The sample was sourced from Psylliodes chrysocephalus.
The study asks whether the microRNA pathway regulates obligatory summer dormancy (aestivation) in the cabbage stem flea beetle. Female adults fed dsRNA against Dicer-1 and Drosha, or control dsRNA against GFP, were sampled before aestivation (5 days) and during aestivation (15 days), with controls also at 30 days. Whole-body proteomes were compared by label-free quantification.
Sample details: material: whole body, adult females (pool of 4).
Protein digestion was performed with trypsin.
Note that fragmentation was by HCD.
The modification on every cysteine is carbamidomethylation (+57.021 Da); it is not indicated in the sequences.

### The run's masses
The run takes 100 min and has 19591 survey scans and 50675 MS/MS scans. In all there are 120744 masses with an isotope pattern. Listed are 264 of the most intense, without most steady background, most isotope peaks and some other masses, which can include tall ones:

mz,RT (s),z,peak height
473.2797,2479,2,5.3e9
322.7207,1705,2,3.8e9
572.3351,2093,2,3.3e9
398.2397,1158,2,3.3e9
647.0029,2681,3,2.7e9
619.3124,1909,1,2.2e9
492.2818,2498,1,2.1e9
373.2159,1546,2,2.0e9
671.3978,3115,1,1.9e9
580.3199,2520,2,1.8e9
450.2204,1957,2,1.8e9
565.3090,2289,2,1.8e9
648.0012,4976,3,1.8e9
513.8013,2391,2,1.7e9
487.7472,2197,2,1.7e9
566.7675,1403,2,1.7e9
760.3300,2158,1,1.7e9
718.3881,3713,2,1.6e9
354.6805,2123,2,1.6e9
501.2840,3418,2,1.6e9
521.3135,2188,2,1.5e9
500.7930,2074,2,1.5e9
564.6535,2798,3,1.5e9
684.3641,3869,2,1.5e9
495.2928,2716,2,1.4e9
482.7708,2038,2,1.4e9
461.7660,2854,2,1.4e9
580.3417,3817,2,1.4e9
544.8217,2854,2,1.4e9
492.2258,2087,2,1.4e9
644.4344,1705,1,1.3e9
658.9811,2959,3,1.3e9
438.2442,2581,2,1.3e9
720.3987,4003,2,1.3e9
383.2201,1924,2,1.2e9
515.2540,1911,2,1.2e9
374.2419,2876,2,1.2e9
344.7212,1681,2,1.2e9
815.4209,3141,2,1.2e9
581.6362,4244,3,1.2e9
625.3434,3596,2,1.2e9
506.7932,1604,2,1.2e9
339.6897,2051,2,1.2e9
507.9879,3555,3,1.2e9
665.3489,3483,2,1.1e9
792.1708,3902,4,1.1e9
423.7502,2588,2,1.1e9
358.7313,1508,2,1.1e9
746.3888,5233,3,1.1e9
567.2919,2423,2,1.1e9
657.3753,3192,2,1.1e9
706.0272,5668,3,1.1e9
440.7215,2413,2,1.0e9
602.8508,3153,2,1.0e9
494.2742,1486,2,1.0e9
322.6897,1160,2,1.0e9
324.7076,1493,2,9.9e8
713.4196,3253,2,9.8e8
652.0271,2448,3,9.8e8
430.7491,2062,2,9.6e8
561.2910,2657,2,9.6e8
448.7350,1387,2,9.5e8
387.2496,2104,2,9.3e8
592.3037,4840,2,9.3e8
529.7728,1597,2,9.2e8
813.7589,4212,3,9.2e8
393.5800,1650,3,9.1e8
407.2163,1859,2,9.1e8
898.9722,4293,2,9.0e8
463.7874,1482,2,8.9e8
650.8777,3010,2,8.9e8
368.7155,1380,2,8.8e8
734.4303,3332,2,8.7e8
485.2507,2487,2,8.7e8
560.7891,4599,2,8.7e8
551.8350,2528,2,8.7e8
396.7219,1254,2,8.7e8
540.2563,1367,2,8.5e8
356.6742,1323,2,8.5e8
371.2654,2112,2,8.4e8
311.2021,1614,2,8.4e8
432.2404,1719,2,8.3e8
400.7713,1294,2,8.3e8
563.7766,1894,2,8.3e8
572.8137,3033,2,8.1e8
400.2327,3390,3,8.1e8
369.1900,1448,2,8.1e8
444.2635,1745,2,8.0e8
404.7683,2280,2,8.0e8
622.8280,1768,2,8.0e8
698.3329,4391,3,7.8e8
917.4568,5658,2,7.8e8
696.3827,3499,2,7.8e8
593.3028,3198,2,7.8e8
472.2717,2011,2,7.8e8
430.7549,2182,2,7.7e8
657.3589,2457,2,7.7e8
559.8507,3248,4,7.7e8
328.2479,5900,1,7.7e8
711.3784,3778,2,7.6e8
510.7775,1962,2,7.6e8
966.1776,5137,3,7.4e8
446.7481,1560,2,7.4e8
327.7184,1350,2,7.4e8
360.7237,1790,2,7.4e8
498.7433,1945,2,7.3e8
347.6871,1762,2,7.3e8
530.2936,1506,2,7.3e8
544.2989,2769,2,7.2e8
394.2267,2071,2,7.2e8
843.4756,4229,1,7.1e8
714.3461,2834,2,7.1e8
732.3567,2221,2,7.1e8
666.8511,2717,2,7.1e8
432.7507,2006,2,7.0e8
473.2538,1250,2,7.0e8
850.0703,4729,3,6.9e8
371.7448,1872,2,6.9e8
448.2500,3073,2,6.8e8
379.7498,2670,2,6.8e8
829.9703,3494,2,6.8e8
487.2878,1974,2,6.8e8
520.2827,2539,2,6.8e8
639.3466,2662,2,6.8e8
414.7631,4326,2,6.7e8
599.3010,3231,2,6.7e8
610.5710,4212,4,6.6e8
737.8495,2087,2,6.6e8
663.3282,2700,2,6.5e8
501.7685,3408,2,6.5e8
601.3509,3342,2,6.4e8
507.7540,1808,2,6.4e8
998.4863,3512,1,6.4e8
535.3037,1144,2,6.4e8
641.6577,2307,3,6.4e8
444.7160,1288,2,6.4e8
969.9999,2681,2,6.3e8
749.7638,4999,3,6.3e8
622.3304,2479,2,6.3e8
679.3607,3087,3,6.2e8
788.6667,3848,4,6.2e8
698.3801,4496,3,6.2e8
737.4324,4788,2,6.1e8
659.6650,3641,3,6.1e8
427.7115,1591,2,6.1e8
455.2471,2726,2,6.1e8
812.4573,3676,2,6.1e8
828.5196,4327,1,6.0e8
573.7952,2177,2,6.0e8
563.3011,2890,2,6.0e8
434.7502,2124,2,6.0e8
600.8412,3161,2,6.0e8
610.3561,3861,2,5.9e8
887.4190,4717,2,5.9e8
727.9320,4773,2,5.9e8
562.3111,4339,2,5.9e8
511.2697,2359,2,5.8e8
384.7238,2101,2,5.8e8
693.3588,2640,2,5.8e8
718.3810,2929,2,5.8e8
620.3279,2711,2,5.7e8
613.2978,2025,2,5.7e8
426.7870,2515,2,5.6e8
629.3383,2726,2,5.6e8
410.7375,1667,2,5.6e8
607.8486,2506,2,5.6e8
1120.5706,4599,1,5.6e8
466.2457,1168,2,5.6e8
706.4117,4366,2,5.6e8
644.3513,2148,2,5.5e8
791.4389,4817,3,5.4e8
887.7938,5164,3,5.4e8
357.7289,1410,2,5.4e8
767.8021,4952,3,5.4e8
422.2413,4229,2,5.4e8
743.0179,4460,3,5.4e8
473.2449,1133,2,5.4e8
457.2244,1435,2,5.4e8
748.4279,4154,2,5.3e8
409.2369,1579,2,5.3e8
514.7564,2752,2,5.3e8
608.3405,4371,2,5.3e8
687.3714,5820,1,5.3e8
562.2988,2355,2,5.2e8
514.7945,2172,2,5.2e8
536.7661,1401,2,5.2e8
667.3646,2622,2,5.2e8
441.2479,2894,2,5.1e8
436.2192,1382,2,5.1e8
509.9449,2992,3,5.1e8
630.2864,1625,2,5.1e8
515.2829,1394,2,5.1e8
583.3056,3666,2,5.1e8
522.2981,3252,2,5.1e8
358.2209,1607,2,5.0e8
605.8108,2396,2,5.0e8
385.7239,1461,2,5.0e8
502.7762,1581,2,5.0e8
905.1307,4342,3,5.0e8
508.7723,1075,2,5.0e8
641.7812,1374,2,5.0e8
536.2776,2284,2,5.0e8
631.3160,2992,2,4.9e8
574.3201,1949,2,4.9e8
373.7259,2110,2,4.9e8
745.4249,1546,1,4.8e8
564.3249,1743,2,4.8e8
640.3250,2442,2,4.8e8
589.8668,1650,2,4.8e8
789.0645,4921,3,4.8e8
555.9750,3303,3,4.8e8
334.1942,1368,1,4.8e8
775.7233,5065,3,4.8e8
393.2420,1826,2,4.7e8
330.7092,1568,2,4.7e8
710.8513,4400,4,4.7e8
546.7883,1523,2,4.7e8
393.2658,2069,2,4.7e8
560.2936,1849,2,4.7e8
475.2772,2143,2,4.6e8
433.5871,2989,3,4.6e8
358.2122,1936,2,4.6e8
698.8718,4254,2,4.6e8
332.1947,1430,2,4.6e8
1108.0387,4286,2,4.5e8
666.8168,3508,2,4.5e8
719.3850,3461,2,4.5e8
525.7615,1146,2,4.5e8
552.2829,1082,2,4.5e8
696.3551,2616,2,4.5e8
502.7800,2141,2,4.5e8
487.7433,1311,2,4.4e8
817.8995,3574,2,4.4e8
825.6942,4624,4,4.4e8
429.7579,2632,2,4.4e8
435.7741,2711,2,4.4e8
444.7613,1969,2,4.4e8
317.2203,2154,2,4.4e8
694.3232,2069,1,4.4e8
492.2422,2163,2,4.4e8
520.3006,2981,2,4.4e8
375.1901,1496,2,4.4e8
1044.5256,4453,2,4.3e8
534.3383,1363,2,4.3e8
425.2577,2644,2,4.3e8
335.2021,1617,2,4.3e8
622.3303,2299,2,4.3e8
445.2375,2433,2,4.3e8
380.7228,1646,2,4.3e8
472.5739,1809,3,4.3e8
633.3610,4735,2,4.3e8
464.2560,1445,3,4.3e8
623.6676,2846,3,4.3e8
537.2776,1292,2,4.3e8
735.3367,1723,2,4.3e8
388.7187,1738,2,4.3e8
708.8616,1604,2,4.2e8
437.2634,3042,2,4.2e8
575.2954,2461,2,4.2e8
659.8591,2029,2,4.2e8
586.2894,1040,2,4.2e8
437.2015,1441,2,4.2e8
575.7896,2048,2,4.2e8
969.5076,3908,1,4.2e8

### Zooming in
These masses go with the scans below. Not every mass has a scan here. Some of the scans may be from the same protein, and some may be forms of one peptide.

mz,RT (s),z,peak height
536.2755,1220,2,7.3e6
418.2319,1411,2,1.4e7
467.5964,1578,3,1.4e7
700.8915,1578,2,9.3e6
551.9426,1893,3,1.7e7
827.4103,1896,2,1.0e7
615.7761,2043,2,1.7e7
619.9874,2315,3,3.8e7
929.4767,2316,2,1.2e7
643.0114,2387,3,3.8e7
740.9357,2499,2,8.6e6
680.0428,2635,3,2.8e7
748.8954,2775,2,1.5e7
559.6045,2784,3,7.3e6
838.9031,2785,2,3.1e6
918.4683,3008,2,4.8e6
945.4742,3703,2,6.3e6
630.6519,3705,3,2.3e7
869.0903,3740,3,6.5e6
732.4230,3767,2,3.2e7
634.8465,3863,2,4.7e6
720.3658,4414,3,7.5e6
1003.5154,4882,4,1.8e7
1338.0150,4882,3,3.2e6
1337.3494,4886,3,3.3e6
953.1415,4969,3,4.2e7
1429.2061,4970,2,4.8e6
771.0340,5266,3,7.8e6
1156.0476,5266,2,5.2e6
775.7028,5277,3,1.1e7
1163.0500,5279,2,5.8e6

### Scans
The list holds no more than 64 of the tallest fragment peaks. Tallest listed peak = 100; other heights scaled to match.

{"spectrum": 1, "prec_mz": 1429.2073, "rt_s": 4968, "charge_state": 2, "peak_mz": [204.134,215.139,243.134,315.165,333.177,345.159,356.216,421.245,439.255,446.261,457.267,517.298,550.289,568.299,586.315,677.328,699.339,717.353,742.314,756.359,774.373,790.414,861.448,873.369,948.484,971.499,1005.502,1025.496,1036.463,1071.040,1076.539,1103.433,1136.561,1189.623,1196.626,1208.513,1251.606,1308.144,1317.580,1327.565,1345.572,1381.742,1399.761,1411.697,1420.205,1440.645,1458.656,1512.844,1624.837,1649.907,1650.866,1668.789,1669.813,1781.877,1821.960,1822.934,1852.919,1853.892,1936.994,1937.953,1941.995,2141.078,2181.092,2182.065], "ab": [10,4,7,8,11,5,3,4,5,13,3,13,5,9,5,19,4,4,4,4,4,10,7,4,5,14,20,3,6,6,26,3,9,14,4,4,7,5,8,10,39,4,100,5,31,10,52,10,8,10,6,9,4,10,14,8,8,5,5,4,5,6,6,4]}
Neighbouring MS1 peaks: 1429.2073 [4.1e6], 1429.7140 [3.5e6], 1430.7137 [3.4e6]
Putative IDs:
1) ELLTEMGFDGDHIPIIAGSALCALEGK (secure, 99%)
From: Elongation factor Tu (PSYICH_LOCUS1584, A0A9P0G7E2)
Ions assigned: y2 204.13, y3 333.18, y4 446.26, y5 517.30, y6 677.33, y7 790.41, y8 861.45, y9 948.48, y10 1005.50, y11 1076.54, y12 1189.62, y14 1399.76, y15 1512.84, y16 1649.91, y18 1821.96, y19 1936.99, y21 2141.08, y21^2+ 1071.04, y22^2+ 1136.56, y24^2+ 1251.61, y25^2+ 1308.14, b2 243.13, b3 356.22, b4 457.27, b5 586.32, b6 717.35, b7 774.37, b9 1036.46, b11 1208.51, b12 1345.57, b13 1458.66, b15 1668.79, b16 1781.88, b17 1852.92, b21 2181.09, y3-18 315.17, y14-18 1381.74, b4-18 439.26, b5-18 568.30, b6-18 699.34, b7-18 756.36, b12-18 1327.57, b13-18 1440.65, b20-18^2+ 1025.50, a2 215.14, a12 1317.58, precursor-18^2+ 1420.21, ALC internal 345.16

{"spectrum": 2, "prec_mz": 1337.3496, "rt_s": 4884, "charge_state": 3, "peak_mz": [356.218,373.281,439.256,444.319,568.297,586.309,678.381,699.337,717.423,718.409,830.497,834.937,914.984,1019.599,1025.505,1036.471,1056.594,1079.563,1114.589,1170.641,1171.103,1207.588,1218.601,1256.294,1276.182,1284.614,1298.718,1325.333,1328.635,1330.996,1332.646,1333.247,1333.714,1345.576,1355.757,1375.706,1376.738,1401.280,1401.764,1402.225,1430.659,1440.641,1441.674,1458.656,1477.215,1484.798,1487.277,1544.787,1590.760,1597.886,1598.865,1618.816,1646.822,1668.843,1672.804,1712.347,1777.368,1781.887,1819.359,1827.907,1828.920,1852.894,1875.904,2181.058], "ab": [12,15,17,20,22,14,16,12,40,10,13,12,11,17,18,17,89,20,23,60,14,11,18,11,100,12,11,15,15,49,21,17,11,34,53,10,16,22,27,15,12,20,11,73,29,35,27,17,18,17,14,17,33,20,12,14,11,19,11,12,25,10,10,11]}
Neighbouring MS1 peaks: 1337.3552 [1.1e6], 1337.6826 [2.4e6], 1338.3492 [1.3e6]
Putative IDs:
1) ELLTEMGFDGDHIPIIAGSALCALEGKNPEIGSEAILK via the M+1 peak (secure, 99%)
From: Elongation factor Tu (PSYICH_LOCUS1584, A0A9P0G7E2)
Ions assigned: y3 373.28, y4 444.32, y7 717.42, y8 830.50, y10 1056.59, y11 1170.64, y12 1298.72, y13 1355.76, y13^2+ 678.38, y14 1484.80, y15 1597.89, y17 1828.92, y17^2+ 914.98, y22^2+ 1114.59, y23^2+ 1171.10, y25^2+ 1276.18, y27^2+ 1401.28, y29^2+ 1487.28, y30^2+ 1544.79, y33^2+ 1712.35, b3 356.22, b5 586.31, b9 1036.47, b12 1345.58, b13 1458.66, b16 1781.89, b17 1852.89, b21 2181.06, b28^2+ 1477.22, b31^2+ 1646.82, b4-18 439.26, b5-18 568.30, b6-18 699.34, b13-18 1440.64, b20-18^2+ 1025.51, a13 1430.66, precursor-18^3+ 1331.00

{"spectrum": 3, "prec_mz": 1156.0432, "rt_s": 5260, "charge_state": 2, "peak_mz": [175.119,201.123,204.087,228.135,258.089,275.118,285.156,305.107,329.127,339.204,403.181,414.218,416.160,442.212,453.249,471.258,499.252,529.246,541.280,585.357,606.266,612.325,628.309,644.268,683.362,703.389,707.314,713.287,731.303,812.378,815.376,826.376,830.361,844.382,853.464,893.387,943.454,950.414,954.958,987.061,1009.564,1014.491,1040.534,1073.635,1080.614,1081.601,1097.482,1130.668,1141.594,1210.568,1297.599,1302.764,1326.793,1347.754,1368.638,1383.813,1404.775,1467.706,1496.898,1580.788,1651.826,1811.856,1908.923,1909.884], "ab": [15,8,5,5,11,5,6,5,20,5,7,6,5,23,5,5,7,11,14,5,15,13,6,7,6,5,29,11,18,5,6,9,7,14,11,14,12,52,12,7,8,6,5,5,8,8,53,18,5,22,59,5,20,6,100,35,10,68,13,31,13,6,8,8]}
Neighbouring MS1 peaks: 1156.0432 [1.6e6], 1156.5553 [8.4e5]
Putative IDs:
1) LSDSPCALVASLFGWTGNMER (secure, 99%)
From: Heat shock protein 83 (PSYICH_LOCUS3744, A0A9P0CMD7)
Ions assigned: y1 175.12, y5 606.27, y6 707.31, y7 893.39, y8 950.41, y9 1097.48, y10 1210.57, y11 1297.60, y12 1368.64, y13 1467.71, y14 1580.79, y15 1651.83, y16 1811.86, y17 1908.92, y17^2+ 954.96, b2 201.12, b4 403.18, b7 731.30, b8 844.38, b9 943.45, b10 1014.49, b7-18 713.29, b8-18 826.38, PC internal 258.09, PCA internal 329.13, SPCA internal 416.16, PCAL internal 442.21, PCALV internal 541.28

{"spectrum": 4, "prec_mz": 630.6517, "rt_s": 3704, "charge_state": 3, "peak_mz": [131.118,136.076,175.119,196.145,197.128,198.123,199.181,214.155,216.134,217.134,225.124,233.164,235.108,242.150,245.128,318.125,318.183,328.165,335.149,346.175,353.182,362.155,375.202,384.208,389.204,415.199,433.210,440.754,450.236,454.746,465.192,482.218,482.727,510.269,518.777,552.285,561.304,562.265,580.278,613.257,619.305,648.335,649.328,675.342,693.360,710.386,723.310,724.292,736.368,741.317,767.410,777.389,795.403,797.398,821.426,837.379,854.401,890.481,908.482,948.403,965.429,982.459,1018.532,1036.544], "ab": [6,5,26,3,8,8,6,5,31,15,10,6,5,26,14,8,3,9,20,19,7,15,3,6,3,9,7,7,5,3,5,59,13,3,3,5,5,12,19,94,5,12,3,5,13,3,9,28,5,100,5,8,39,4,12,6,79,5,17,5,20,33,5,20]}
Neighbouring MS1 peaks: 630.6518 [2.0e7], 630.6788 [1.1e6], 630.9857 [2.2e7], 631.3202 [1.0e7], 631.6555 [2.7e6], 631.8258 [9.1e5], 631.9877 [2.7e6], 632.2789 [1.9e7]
Putative IDs:
1) SKPFTSFIQLQMFCR (secure, 99%)
From: Elongation factor Tu (PSYICH_LOCUS1584, A0A9P0G7E2)
Ions assigned: y1 175.12, y2 335.15, y3 482.22, y4 613.26, y5 741.32, y6 854.40, y7 982.46, b2 216.13, b5 561.30, b6 648.34, b7 795.40, b8 908.48, b8^2+ 454.75, b9 1036.54, b9^2+ 518.78, y2-17 318.13, y3-17 465.19, y5-17 724.29, y6-17 837.38, y7-17 965.43, b2-18 198.12, b7-18 777.39, b7-18^2+ 389.20, b8-18 890.48, b9-18 1018.53, a7 767.41, IQ-28 internal 214.16, PF-28 internal 217.13, SF internal 235.11, IQ internal 242.15, PF internal 245.13, PFT-18 internal 328.17, PFT internal 346.18, PFTS internal 433.21, PFTSF internal 580.28, PFTSFI internal 693.36

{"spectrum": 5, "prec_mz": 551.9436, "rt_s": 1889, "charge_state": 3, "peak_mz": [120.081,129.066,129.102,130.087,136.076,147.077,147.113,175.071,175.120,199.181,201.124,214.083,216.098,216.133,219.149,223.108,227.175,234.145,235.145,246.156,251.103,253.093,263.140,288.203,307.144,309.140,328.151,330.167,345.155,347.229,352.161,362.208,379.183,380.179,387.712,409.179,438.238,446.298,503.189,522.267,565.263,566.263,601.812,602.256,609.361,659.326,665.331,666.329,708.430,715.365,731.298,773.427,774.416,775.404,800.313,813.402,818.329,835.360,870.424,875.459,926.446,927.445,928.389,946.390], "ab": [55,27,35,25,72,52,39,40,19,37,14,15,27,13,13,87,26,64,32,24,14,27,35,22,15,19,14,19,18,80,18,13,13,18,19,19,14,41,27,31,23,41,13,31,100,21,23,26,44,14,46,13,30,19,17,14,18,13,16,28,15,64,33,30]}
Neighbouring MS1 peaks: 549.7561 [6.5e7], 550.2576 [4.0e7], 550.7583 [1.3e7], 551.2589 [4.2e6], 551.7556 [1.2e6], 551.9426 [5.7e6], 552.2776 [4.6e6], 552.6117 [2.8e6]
Putative IDs:
1) SYDHVESQVYVLSK (secure, 99%)
From: Elongation factor Tu (PSYICH_LOCUS1584, A0A9P0G7E2)
Ions assigned: y1 147.11, y2 234.15, y3 347.23, y4 446.30, y5 609.36, y6 708.43, b2 251.10, b4 503.19, b5 602.26, b6 731.30, b7 818.33, b8 946.39, y1-18 129.10, y1-17 130.09, y2-18 216.13, b8-18 928.39, a2 223.11, LS internal 201.12, SQ internal 216.10, VY-28 internal 235.15, DH internal 253.09, VY internal 263.14, DHV internal 352.16, VYV internal 362.21, immonium Y 136.08

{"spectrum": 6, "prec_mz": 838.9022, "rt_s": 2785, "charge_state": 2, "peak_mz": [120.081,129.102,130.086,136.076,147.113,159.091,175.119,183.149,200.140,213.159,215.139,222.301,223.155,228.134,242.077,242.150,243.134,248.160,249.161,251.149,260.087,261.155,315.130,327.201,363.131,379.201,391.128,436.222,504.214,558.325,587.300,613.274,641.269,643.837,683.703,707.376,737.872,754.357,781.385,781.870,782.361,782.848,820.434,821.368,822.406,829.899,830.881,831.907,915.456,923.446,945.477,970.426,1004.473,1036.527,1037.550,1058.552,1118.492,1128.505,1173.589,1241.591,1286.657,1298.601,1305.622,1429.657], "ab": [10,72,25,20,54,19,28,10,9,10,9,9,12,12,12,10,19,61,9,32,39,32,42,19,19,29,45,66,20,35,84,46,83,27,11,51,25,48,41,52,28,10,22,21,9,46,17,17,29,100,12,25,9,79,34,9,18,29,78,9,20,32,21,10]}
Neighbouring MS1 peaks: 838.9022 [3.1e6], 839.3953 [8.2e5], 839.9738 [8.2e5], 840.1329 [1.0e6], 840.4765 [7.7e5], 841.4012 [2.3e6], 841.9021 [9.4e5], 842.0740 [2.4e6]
Putative IDs:
1) DSGMLHITDTGIGMTK (secure, 99%)
From: Heat shock protein 83 (PSYICH_LOCUS3744, A0A9P0CMD7)
Ions assigned: y1 147.11, y2 248.16, y3 379.20, y4 436.22, y7 707.38, y8 822.41, y9 923.45, y10 1036.53, y11 1173.59, y11^2+ 587.30, y12 1286.66, y12^2+ 643.84, y14^2+ 737.87, y15^2+ 781.39, b3 260.09, b4 391.13, b5 504.21, b6 641.27, b7 754.36, b9 970.43, b11 1128.51, b12 1241.59, b13 1298.60, b14 1429.66, y1-18 129.10, y1-17 130.09, b3-18 242.08, a4 363.13, a6 613.27, precursor-18^2+ 829.90, IT internal 215.14, LH-28 internal 223.16, GIG internal 228.13, LH internal 251.15

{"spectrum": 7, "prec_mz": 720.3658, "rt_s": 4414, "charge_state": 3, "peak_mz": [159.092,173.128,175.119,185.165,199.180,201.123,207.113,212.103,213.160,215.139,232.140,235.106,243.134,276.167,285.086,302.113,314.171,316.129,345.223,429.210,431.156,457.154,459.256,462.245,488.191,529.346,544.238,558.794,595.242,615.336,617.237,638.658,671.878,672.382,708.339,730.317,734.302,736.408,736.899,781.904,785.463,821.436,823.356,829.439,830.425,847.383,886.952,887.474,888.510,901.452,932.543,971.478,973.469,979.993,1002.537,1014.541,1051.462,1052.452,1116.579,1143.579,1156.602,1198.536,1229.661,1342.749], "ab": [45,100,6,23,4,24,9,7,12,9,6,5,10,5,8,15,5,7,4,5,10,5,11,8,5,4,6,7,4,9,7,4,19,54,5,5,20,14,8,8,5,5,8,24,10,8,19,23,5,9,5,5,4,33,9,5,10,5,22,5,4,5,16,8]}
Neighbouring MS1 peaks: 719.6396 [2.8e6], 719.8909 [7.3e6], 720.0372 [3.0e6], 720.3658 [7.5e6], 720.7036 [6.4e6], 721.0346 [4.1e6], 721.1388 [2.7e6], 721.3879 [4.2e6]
Putative IDs:
1) TVWDWELLNDSKPIWTR (secure, 99%)
From: Heat shock protein 83 (PSYICH_LOCUS3744, A0A9P0CMD7)
Ions assigned: y1 175.12, y2 276.17, y3 462.25, y5 672.38, y8 1002.54, y9 1116.58, y9^2+ 558.79, y10 1229.66, y10^2+ 615.34, y11 1342.75, y11^2+ 671.88, y13^2+ 829.44, y14^2+ 886.95, y15^2+ 979.99, b2 201.12, y15-17^2+ 971.48, a2 173.13, EL-28 internal 215.14, EL internal 243.13, WD internal 302.11, WE internal 316.13, WEL internal 429.21, DWE internal 431.16, WDW internal 488.19, DWEL internal 544.24, WDWE internal 617.24, immonium W 159.09

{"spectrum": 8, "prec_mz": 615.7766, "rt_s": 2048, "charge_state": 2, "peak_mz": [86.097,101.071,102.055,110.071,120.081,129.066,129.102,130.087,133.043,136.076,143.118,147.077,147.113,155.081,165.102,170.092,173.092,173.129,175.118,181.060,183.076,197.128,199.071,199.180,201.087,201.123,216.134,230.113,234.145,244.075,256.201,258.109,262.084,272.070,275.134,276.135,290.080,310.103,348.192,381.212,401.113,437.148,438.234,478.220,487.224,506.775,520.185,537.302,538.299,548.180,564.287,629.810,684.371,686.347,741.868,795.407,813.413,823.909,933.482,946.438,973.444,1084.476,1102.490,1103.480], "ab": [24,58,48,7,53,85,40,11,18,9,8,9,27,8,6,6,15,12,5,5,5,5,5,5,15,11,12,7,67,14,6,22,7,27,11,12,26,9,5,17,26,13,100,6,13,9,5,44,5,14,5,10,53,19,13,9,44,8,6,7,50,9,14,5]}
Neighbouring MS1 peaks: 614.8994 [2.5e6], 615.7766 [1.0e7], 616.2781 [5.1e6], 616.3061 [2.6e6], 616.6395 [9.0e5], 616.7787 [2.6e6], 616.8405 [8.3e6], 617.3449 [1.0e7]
Putative IDs:
1) GAECEFVGFSK (secure, 99%)
From: Elongation factor Tu (PSYICH_LOCUS1584, A0A9P0G7E2)
Ions assigned: y1 147.11, y2 234.15, y3 381.21, y4 438.23, y5 537.30, y6 684.37, y7 813.41, y8 973.44, y8^2+ 487.22, y9 1102.49, b2 129.07, b3 258.11, y1-18 129.10, y1-17 130.09, y2-18 216.13, y7-18 795.41, y8-18^2+ 478.22, y9-18 1084.48, a2 101.07, a3 230.11, AE-28 internal 173.09, AE-18 internal 183.08, AE internal 201.09, EC-28 internal 262.08, EC-18 internal 272.07, EC internal 290.08, CEF internal 437.15, immonium E 102.06, immonium F 120.08, immonium C(cam) 133.04

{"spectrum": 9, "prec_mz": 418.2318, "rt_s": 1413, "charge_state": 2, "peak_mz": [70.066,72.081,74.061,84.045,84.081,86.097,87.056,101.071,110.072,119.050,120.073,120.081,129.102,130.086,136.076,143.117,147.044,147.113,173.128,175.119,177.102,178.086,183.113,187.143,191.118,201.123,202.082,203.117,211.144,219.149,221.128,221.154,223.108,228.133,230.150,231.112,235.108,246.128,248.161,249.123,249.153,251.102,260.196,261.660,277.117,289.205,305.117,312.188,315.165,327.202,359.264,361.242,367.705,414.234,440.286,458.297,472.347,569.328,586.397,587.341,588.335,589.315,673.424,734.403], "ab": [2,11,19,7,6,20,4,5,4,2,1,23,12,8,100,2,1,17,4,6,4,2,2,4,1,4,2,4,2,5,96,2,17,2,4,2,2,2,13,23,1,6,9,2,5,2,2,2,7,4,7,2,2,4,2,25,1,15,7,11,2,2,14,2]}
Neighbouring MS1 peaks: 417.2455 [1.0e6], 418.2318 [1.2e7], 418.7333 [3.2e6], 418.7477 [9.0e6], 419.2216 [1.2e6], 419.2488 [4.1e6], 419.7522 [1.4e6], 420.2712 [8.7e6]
Putative IDs:
1) TFEPLTK (secure, 99%)
From: Heat shock protein 83 (PSYICH_LOCUS3744, A0A9P0CMD7)
Ions assigned: y1 147.11, y2 248.16, y3 361.24, y4 458.30, y5 587.34, y6 734.40, y6^2+ 367.71, b2 249.12, y1-18 129.10, y1-17 130.09, y2-18 230.15, y4-18 440.29, y5-18 569.33, b2-18 231.11, a1 74.06, a2 221.13, PL internal 211.14, FE internal 277.12, immonium P 70.07, immonium E-18 84.05, immonium K-17 84.08, immonium L/I 86.10, immonium F 120.08

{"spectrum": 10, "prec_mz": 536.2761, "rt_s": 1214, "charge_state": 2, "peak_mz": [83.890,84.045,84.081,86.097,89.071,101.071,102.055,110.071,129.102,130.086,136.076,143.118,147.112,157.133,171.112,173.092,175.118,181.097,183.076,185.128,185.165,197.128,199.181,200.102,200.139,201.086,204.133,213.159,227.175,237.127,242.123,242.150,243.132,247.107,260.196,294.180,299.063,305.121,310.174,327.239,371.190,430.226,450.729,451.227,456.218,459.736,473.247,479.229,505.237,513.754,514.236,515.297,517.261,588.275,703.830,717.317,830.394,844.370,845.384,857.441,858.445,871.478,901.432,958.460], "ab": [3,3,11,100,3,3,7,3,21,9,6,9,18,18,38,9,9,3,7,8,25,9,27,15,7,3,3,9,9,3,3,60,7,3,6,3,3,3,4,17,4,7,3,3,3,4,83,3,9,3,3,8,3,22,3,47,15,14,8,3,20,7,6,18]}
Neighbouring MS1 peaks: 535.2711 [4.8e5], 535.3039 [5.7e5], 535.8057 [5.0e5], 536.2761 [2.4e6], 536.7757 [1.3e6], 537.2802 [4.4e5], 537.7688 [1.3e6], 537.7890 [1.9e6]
Putative IDs:
1) LGAIEDPSNR (secure, 99%)
From: Heat shock protein 83 (PSYICH_LOCUS3744, A0A9P0CMD7)
Ions assigned: y1 175.12, y4 473.25, y5 588.28, y6 717.32, y7 830.39, y8 901.43, y8^2+ 451.23, y9 958.46, b2 171.11, b3 242.15, y4-17 456.22, a2 143.12, AI-28 internal 157.13, AI internal 185.13, IE internal 243.13, GAIE internal 371.19, immonium E-18 84.05, immonium L/I 86.10, immonium E 102.06

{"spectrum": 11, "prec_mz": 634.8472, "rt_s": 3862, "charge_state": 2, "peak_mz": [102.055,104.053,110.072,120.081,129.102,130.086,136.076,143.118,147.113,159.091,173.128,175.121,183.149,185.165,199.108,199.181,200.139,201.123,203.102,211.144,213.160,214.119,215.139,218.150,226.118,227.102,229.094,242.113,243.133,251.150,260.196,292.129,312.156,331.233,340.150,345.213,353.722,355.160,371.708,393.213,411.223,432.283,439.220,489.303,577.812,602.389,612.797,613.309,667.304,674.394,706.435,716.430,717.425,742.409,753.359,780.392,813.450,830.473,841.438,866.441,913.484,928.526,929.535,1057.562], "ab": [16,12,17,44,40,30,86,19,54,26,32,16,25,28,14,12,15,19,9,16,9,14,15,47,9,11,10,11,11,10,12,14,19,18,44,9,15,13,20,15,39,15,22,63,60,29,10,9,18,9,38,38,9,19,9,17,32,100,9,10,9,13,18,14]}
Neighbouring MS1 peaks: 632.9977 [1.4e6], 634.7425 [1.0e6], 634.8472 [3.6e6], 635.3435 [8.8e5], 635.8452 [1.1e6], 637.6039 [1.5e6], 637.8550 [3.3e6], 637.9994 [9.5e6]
Putative IDs:
1) (pyro)-QDLVNNLGTIAK (secure, 99%)
From: Heat shock protein 83 (PSYICH_LOCUS3744, A0A9P0CMD7)
Ions assigned: y1 147.11, y2 218.15, y3 331.23, y4 432.28, y5 489.30, y6 602.39, y7 716.43, y8 830.47, y9 929.54, b3 340.15, b4 439.22, b6 667.30, b7 780.39, y1-18 129.10, y1-17 130.09, y2-18 200.14, y2-17 201.12, y8-17 813.45, a3 312.16, a4 411.22

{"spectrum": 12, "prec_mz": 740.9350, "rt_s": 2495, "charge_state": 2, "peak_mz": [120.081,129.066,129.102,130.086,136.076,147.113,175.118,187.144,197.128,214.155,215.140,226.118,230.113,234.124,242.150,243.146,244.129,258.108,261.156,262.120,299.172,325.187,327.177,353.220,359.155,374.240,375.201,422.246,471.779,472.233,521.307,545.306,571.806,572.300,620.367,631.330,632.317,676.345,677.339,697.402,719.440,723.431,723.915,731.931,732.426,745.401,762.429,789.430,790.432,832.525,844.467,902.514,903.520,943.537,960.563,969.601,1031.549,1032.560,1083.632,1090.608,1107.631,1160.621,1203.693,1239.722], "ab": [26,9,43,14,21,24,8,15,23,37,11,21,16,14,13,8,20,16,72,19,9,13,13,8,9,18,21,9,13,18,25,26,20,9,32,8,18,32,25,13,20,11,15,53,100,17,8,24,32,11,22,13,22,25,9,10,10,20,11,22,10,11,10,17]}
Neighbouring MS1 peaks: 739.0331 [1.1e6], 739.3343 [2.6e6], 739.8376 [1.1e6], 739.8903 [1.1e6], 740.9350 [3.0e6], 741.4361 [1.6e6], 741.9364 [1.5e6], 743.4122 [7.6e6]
Putative IDs:
1) QIGVNHIVVFINK (secure, 99%)
From: Elongation factor Tu (PSYICH_LOCUS1584, A0A9P0G7E2)
Ions assigned: y1 147.11, y2 261.16, y3 374.24, y4 521.31, y6 719.44, y7 832.53, y9 1083.63, y11 1239.72, b2 242.15, b3 299.17, b7 762.43, b9 960.56, b10 1107.63, y1-18 129.10, y1-17 130.09, y2-18 243.15, y2-17 244.13, b6-18 631.33, b6-17 632.32, b7-17 745.40, b8-17 844.47, b8-18^2+ 422.25, b9-17 943.54, b9-18^2+ 471.78, b10-17 1090.61, b11-17 1203.69, a2 214.16, precursor-18^2+ 731.93, precursor-17^2+ 732.43, FIN internal 375.20, immonium F 120.08

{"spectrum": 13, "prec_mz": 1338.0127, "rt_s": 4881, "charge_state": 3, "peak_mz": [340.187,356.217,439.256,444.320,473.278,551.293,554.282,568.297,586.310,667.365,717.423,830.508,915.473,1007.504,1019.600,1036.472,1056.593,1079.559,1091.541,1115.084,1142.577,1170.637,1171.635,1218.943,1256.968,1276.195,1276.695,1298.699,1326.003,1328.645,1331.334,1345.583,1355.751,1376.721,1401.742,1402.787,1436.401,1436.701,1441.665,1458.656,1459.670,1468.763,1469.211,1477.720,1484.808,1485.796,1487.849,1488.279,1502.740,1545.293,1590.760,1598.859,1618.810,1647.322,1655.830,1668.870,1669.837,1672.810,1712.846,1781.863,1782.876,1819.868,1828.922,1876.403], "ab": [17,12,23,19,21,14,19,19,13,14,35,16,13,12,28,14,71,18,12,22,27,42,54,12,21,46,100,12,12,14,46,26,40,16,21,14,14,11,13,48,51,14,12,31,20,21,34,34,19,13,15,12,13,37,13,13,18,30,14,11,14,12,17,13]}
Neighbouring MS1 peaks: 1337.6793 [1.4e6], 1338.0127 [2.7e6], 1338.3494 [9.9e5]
Putative IDs:
1) ELLTEMGFDGDHIPIIAGSALCALEGKN(deam)PEIGSEAILK via the M+2 peak (probable, 90%)
From: Elongation factor Tu (PSYICH_LOCUS1584, A0A9P0G7E2)
Ions assigned: y4 444.32, y7 717.42, y8 830.51, y10 1056.59, y11 1171.64, y14 1485.80, y15 1598.86, y17^2+ 915.47, y21^2+ 1079.56, y22^2+ 1115.08, y25^2+ 1276.70, y27^2+ 1401.74, y30^2+ 1545.29, y31^2+ 1618.81, y33^2+ 1712.85, y35^3+ 1218.94, b3 356.22, b5 586.31, b9 1036.47, b12 1345.58, b13 1458.66, b16 1781.86, b28^2+ 1477.72, b30^2+ 1590.76, b31^2+ 1647.32, y14-17 1468.76, b4-18 439.26, b5-18 568.30, b28-17^2+ 1469.21, precursor-18^3+ 1331.33, PEI internal 340.19, b13 isotope 1459.67, b16 isotope 1782.88

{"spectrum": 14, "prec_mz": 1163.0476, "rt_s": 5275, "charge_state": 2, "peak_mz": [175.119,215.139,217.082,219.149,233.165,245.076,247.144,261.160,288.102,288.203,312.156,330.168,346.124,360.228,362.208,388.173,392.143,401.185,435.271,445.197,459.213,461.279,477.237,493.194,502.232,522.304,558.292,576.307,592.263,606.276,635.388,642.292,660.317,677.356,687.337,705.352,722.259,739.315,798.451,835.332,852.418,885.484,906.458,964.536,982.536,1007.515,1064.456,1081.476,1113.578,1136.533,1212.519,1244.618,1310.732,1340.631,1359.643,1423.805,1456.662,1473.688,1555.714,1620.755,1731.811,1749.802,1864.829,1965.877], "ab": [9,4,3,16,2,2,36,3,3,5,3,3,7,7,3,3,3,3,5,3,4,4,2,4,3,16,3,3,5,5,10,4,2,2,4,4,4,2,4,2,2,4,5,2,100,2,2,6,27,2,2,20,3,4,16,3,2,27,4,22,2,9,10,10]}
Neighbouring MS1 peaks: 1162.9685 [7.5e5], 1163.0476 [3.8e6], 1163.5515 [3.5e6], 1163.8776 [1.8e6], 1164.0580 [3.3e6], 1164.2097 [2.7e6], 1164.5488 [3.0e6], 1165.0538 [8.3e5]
Putative IDs:
1) VFITDEFNDMMPSYLSFIR (secure, 99%)
From: Heat shock protein 83 (PSYICH_LOCUS3744, A0A9P0CMD7)
Ions assigned: y1 175.12, y2 288.20, y3 435.27, y4 522.30, y5 635.39, y6 798.45, y7 885.48, y8 982.54, y9 1113.58, y10 1244.62, y11 1359.64, y12 1473.69, y13 1620.76, y14 1749.80, y15 1864.83, y16 1965.88, b2 247.14, b3 360.23, b4 461.28, b5 576.31, b6 705.35, b7 852.42, b9 1081.48, b10 1212.52, y12-17 1456.66, b5-18 558.29, b6-18 687.34, b9-17 1064.46, a2 219.15, a6 677.36, IT internal 215.14, TD internal 217.08, FI-28 internal 233.17, DE internal 245.08, FI internal 261.16, ITD-18 internal 312.16, ITD internal 330.17, TDE internal 346.12, FIT internal 362.21, DEF internal 392.14, FITD internal 477.24, TDEF internal 493.19

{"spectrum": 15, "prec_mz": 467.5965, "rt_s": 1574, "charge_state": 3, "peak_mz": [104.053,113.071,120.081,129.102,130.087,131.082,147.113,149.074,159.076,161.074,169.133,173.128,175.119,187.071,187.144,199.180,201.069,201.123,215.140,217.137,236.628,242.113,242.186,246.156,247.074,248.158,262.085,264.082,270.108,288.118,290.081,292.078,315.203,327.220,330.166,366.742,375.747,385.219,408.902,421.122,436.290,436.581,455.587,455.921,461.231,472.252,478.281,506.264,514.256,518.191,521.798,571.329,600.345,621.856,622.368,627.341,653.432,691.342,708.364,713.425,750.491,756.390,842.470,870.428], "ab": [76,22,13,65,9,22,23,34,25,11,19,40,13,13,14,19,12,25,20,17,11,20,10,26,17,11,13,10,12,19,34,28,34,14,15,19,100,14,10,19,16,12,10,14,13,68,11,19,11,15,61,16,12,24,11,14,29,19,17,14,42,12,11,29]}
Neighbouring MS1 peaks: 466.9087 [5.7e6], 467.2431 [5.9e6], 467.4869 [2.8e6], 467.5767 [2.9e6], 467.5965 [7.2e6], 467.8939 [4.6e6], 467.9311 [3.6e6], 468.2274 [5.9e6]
Putative IDs:
1) GTTVSLELKPEAR (secure, 99%)
From: Heat shock protein 83 (PSYICH_LOCUS3744, A0A9P0CMD7)
Ions assigned: y1 175.12, y2 246.16, y4 472.25, y4^2+ 236.63, y5 600.35, y6 713.43, y7 842.47, y8^2+ 478.28, y9^2+ 521.80, y10^2+ 571.33, y11^2+ 621.86, b2 159.08, b3-18 242.11, a2 131.08, SLE internal 330.17

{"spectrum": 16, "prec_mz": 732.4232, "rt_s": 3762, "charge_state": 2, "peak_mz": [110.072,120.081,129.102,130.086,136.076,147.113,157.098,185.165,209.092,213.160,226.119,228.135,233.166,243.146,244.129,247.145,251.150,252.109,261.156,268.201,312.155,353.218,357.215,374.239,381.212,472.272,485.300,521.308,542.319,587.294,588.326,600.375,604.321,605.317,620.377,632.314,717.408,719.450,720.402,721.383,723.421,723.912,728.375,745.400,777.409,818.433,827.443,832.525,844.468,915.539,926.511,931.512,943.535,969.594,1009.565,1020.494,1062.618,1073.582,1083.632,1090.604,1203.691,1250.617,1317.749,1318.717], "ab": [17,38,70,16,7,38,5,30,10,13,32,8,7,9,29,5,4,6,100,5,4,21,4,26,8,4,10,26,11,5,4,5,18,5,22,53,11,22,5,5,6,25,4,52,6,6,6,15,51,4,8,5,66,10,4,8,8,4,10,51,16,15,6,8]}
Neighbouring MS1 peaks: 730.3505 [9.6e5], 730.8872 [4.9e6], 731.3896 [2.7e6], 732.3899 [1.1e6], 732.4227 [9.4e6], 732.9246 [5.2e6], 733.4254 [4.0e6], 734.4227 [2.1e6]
Against scan 12, the neutral mass is about 17.02 Da lighter. The peaks in common include scan 12's y1, y2, y3, y4, y6, y7 and y9. Moved by the same mass: scan 12's b7 to 745.40, b9 to 943.54, b10 to 1090.60.
Putative IDs:
1) (pyro)-QIGVNHIVVFINK (secure, 99%)
From: Elongation factor Tu (PSYICH_LOCUS1584, A0A9P0G7E2)
Ions assigned: y1 147.11, y2 261.16, y3 374.24, y4 521.31, y5 620.38, y6 719.45, y7 832.53, y8 969.59, y8^2+ 485.30, y9 1083.63, y9^2+ 542.32, b4 381.21, b6 632.31, b7 745.40, b8 844.47, b9 943.54, b9^2+ 472.27, b10 1090.60, b11 1203.69, y1-18 129.10, y1-17 130.09, y2-18 243.15, y2-17 244.13, y3-17 357.22, b7-17 728.38, b8-17 827.44, b9-17 926.51, b10-17 1073.58, a4 353.22, a6 604.32, a7 717.41, a9 915.54, precursor-18^2+ 723.42, precursor-17^2+ 723.91, GV internal 157.10, IV-28 internal 185.17, IV internal 213.16, IN internal 228.14, VF internal 247.15, HI internal 251.15, NH internal 252.11, immonium H 110.07, immonium F 120.08

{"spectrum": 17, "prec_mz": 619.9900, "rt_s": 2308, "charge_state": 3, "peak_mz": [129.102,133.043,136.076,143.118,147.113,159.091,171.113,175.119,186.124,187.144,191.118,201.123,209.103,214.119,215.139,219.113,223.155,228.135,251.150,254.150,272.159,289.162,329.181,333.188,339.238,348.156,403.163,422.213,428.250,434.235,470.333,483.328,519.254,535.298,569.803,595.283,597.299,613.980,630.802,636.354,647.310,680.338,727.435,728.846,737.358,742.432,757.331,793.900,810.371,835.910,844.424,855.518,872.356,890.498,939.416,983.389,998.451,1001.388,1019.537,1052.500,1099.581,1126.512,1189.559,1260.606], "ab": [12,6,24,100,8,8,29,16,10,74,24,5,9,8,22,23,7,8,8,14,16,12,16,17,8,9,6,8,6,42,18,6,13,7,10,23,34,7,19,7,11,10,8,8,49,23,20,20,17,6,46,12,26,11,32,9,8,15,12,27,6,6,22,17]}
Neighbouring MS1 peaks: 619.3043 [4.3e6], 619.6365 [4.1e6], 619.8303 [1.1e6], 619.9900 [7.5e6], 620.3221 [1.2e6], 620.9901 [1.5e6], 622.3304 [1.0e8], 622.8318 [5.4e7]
Putative IDs:
1) GITINVAHIEYQTENR (secure, 99%)
From: Elongation factor Tu (PSYICH_LOCUS1584, A0A9P0G7E2)
Ions assigned: y1 175.12, y2 289.16, y4 519.25, y5 647.31, y6 810.37, y7 939.42, y8 1052.50, y9 1189.56, y9^2+ 595.28, y10 1260.61, y10^2+ 630.80, y11^2+ 680.34, y12^2+ 737.36, y13^2+ 793.90, y14^2+ 844.42, b2 171.11, b3 272.16, y12-17^2+ 728.85, y14-17^2+ 835.91, b3-18 254.15, a2 143.12, precursor-18^3+ 613.98, NV-28 internal 186.12, IT-28 internal 187.14, AH internal 209.10, NV internal 214.12, IT internal 215.14, HI-28 internal 223.16, IN internal 228.14, HI internal 251.15, TIN internal 329.18, NVAH internal 422.21, TINV internal 428.25, immonium Y 136.08
Probably mixed in: KLLQMAGIEDCYTSAR, 3+, precursor 619.31. Ions: y3 333.19, y4 434.24, b4 483.33, y5 597.30, b7 742.43, y6 757.33, b8 855.52, y7 872.36, b10 1099.58

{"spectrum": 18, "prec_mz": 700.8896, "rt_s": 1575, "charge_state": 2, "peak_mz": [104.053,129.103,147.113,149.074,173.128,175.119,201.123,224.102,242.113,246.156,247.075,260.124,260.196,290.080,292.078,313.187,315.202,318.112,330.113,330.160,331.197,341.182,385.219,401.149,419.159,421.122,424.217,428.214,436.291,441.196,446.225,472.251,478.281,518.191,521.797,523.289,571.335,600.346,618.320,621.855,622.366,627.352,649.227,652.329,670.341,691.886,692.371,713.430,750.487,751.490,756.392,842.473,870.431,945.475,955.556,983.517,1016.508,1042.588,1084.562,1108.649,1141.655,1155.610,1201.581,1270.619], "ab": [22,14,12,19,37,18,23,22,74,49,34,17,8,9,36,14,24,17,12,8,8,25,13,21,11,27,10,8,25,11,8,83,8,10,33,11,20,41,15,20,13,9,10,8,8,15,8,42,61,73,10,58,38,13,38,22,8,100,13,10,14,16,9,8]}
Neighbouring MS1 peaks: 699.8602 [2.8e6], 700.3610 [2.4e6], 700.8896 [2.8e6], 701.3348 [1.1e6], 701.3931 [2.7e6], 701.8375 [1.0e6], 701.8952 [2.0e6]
The same neutral mass as scan 15, in a different charge state and at about the same time. Shared peaks include that scan's y4, y5, y6, y7, y8^2+, y9^2+, y10^2+ and y11^2+.
Putative IDs:
1) GTTVSLELKPEAR (secure, 99%)
From: Heat shock protein 83 (PSYICH_LOCUS3744, A0A9P0CMD7)
Ions assigned: y1 175.12, y2 246.16, y4 472.25, y5 600.35, y6 713.43, y7 842.47, y8 955.56, y8^2+ 478.28, y9 1042.59, y9^2+ 521.80, y10 1141.66, y10^2+ 571.34, y11^2+ 621.86, b3 260.12, b5 446.23, b3-18 242.11, b4-18 341.18, b5-18 428.21, b7-18 670.34, precursor-18^2+ 691.89, precursor-17^2+ 692.37, TV-28 internal 173.13, TV internal 201.12

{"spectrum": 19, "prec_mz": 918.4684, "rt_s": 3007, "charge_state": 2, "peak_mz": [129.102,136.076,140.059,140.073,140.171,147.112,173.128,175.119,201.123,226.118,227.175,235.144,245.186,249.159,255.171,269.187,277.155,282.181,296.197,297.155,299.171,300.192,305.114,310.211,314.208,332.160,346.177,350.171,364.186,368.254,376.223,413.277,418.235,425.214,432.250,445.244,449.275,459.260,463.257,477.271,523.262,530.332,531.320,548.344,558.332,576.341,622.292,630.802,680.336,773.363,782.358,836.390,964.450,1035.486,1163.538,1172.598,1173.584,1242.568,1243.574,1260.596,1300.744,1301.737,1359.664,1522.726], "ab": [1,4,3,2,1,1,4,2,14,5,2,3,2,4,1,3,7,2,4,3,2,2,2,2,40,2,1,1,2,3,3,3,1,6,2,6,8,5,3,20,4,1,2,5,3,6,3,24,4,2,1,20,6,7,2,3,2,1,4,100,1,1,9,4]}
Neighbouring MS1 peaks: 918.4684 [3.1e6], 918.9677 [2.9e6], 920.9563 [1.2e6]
Putative IDs:
1) SLLYVPQAQPSESFNR (secure, 99%)
From: Heat shock protein 83 (PSYICH_LOCUS3744, A0A9P0CMD7)
Ions assigned: y1 175.12, y4 523.26, y7 836.39, y8 964.45, y9 1035.49, y10 1163.54, y11 1260.60, y11^2+ 630.80, y12 1359.66, y12^2+ 680.34, y13 1522.73, b2 201.12, b3 314.21, b4 477.27, b5 576.34, y11-17 1243.57, y11-17^2+ 622.29, b3-18 296.20, b4-18 459.26, b5-18 558.33, a2 173.13, a4 449.28, a5 548.34, PQ internal 226.12, LL internal 227.18, LY-28 internal 249.16, LY internal 277.16, PQA internal 297.16, LYV internal 376.22, PQAQ internal 425.21, immonium Y 136.08

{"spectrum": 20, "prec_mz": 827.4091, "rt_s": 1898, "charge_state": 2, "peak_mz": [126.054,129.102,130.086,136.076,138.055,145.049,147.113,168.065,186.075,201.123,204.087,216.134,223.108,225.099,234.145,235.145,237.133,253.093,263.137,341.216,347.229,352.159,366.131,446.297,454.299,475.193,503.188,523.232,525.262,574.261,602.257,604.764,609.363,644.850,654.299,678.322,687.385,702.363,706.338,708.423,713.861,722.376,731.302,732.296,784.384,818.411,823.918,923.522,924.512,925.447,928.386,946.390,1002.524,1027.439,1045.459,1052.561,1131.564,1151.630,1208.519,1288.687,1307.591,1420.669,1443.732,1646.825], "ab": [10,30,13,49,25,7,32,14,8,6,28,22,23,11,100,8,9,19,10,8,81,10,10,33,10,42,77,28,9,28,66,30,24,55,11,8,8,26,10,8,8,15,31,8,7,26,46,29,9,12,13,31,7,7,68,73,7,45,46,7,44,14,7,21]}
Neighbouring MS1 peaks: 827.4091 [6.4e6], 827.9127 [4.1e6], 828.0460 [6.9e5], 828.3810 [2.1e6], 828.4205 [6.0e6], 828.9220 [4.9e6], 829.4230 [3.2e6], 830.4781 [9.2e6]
The same neutral mass as scan 5, in a different charge state and at about the same time. Shared peaks include that scan's b6, b8, y1, y2, y3, y4, y5 and y6.
Putative IDs:
1) SYDHVESQVYVLSK (secure, 99%)
From: Elongation factor Tu (PSYICH_LOCUS1584, A0A9P0G7E2)
Ions assigned: y1 147.11, y2 234.15, y3 347.23, y4 446.30, y5 609.36, y6 708.42, y8 923.52, y9 1052.56, y10 1151.63, y11 1288.69, y11^2+ 644.85, y12^2+ 702.36, b3 366.13, b4 503.19, b5 602.26, b6 731.30, b8 946.39, b9 1045.46, b9^2+ 523.23, b10 1208.52, b10^2+ 604.76, b11 1307.59, b11^2+ 654.30, b12 1420.67, y1-18 129.10, y1-17 130.09, y2-18 216.13, b8-18 928.39, b9-18 1027.44, a2 223.11, a4 475.19, a5 574.26, precursor-18^2+ 818.41, LS internal 201.12, DH-28 internal 225.10, VY-28 internal 235.15, HV internal 237.13, DH internal 253.09, VY internal 263.14, DHV internal 352.16, immonium Y 136.08

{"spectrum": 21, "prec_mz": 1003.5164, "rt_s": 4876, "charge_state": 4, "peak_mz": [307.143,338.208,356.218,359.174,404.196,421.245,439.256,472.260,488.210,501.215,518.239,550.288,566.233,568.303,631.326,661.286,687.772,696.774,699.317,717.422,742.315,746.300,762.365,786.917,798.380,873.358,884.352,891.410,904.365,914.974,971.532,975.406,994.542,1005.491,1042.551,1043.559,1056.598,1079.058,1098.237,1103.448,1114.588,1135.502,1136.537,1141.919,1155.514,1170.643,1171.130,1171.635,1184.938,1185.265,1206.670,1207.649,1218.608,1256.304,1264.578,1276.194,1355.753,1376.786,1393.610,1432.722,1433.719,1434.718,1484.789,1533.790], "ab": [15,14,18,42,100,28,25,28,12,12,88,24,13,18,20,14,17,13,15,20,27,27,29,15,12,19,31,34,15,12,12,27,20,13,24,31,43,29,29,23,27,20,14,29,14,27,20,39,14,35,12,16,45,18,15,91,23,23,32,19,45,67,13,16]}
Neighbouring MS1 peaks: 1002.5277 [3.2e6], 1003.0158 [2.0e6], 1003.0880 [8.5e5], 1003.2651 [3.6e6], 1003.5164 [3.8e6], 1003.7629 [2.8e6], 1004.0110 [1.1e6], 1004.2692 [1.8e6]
Putative IDs:
1) ELLTEMGFDGDHIPIIAGSALCALEGKNPEIGSEAILK via the M+2 peak (probable, 90%)
From: Elongation factor Tu (PSYICH_LOCUS1584, A0A9P0G7E2)
Ions assigned: y7 717.42, y10 1056.60, y11 1170.64, y13 1355.75, y14 1484.79, y17^2+ 914.97, y18^2+ 971.53, y21^2+ 1079.06, y22^2+ 1114.59, y23^2+ 1171.13, y25^2+ 1276.19, y32^3+ 1098.24, y33^3+ 1141.92, y34^3+ 1184.94, y35^3+ 1218.61, y36^3+ 1256.30, b3 356.22, b3-18 338.21, b4-18 439.26, b5-18 568.30, y23^2+ isotope 1171.64, y34^3+ isotope 1185.27

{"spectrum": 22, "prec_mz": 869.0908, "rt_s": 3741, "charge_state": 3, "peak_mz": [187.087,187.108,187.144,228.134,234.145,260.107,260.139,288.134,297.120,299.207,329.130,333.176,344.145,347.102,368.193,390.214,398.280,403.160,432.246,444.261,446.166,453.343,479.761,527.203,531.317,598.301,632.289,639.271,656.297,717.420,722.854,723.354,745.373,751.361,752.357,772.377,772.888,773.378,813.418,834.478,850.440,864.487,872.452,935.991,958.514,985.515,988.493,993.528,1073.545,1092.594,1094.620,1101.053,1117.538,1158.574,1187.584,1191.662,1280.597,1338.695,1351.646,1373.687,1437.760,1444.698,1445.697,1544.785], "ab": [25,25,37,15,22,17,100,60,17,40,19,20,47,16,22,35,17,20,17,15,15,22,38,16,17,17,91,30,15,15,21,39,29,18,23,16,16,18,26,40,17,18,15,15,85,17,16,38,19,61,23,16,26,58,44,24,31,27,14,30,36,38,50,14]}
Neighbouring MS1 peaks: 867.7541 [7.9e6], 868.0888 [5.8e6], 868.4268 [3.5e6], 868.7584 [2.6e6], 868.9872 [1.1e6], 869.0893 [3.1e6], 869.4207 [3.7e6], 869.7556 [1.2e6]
Putative IDs:
1) TWDCAVQ(deam)VVVPDKEMVLPGEDSK via the M+2 peak (favoured, 65%)
2) TWDCAVQVVVPDKEMVLPGEDSK via the M+3 peak (outside chance, 20%)
A deamidated peptide is hard to tell from a heavier isotope of the unmodified one.
From: Elongation factor Tu (PSYICH_LOCUS1584, A0A9P0G7E2)
Ions assigned (top candidate): y2 234.15, y6 632.29, y7 745.37, y13 1444.70, y13^2+ 722.85, y14^2+ 772.38, y17^2+ 935.99, y18^2+ 985.52, y20^2+ 1101.05, y21^2+ 1158.57, b2 288.13, b3 403.16, y15-17^2+ 813.42, a2 260.14, DCA internal 347.10, y13^2+ isotope 723.35, y13 isotope 1445.70

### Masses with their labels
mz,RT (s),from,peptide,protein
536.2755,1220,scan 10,LGAIEDPSNR,Heat shock protein 83 (A0A9P0CMD7)
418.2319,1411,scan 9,TFEPLTK,Heat shock protein 83 (A0A9P0CMD7)
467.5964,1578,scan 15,GTTVSLELKPEAR,Heat shock protein 83 (A0A9P0CMD7)
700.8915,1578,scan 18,GTTVSLELKPEAR,Heat shock protein 83 (A0A9P0CMD7)
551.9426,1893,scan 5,SYDHVESQVYVLSK,Elongation factor Tu (A0A9P0G7E2)
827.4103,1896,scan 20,SYDHVESQVYVLSK,Elongation factor Tu (A0A9P0G7E2)
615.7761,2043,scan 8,GAECEFVGFSK,Elongation factor Tu (A0A9P0G7E2)
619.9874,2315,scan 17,GITINVAHIEYQTENR,Elongation factor Tu (A0A9P0G7E2)
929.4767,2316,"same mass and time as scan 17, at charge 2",GITINVAHIEYQTENR,Elongation factor Tu (A0A9P0G7E2)
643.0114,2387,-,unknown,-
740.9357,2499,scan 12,QIGVNHIVVFINK,Elongation factor Tu (A0A9P0G7E2)
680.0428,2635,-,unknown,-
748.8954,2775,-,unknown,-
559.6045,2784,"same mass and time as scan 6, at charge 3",DSGMLHITDTGIGMTK,Heat shock protein 83 (A0A9P0CMD7)
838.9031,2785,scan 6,DSGMLHITDTGIGMTK,Heat shock protein 83 (A0A9P0CMD7)
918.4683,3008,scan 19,SLLYVPQAQPSESFNR,Heat shock protein 83 (A0A9P0CMD7)
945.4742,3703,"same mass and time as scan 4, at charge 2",SKPFTSFIQLQMFCR,Elongation factor Tu (A0A9P0G7E2)
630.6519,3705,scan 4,SKPFTSFIQLQMFCR,Elongation factor Tu (A0A9P0G7E2)
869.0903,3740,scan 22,TWDCAVQ(deam)VVVPDKEMVLPGEDSK via the M+2 peak (uncertain),Elongation factor Tu (A0A9P0G7E2)
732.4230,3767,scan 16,(pyro)-QIGVNHIVVFINK,Elongation factor Tu (A0A9P0G7E2)
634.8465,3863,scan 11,(pyro)-QDLVNNLGTIAK,Heat shock protein 83 (A0A9P0CMD7)
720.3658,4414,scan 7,TVWDWELLNDSKPIWTR,Heat shock protein 83 (A0A9P0CMD7)
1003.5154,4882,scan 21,ELLTEMGFDGDHIPIIAGSALCALEGKNPEIGSEAILK via the M+2 peak,Elongation factor Tu (A0A9P0G7E2)
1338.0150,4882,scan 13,ELLTEMGFDGDHIPIIAGSALCALEGKN(deam)PEIGSEAILK via the M+2 peak,Elongation factor Tu (A0A9P0G7E2)
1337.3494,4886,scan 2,ELLTEMGFDGDHIPIIAGSALCALEGKNPEIGSEAILK via the M+1 peak,Elongation factor Tu (A0A9P0G7E2)
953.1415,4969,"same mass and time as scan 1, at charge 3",ELLTEMGFDGDHIPIIAGSALCALEGK,Elongation factor Tu (A0A9P0G7E2)
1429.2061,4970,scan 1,ELLTEMGFDGDHIPIIAGSALCALEGK,Elongation factor Tu (A0A9P0G7E2)
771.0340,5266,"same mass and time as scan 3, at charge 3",LSDSPCALVASLFGWTGNMER,Heat shock protein 83 (A0A9P0CMD7)
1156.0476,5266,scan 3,LSDSPCALVASLFGWTGNMER,Heat shock protein 83 (A0A9P0CMD7)
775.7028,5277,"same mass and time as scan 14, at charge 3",VFITDEFNDMMPSYLSFIR,Heat shock protein 83 (A0A9P0CMD7)
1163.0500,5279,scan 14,VFITDEFNDMMPSYLSFIR,Heat shock protein 83 (A0A9P0CMD7)

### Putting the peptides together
- Scans 1, 2, 4, 5, 8, 12, 13, 16, 17, 20, 21 and 22: 8 peptides of Elongation factor Tu (PSYICH_LOCUS1584, A0A9P0G7E2). These scans cover residues 110-125, 175-187, 205-242, 291-301, 352-365 and 371-408 of its 469 residues.
- Scans 3, 6, 7, 9, 10, 11, 14, 15, 18 and 19: 9 peptides of Heat shock protein 83 (PSYICH_LOCUS3744, A0A9P0CMD7). These scans cover residues 141-168, 243-255, 328-344, 384-399, 414-432, 491-500, 610-616 and 636-656 of its 782 residues.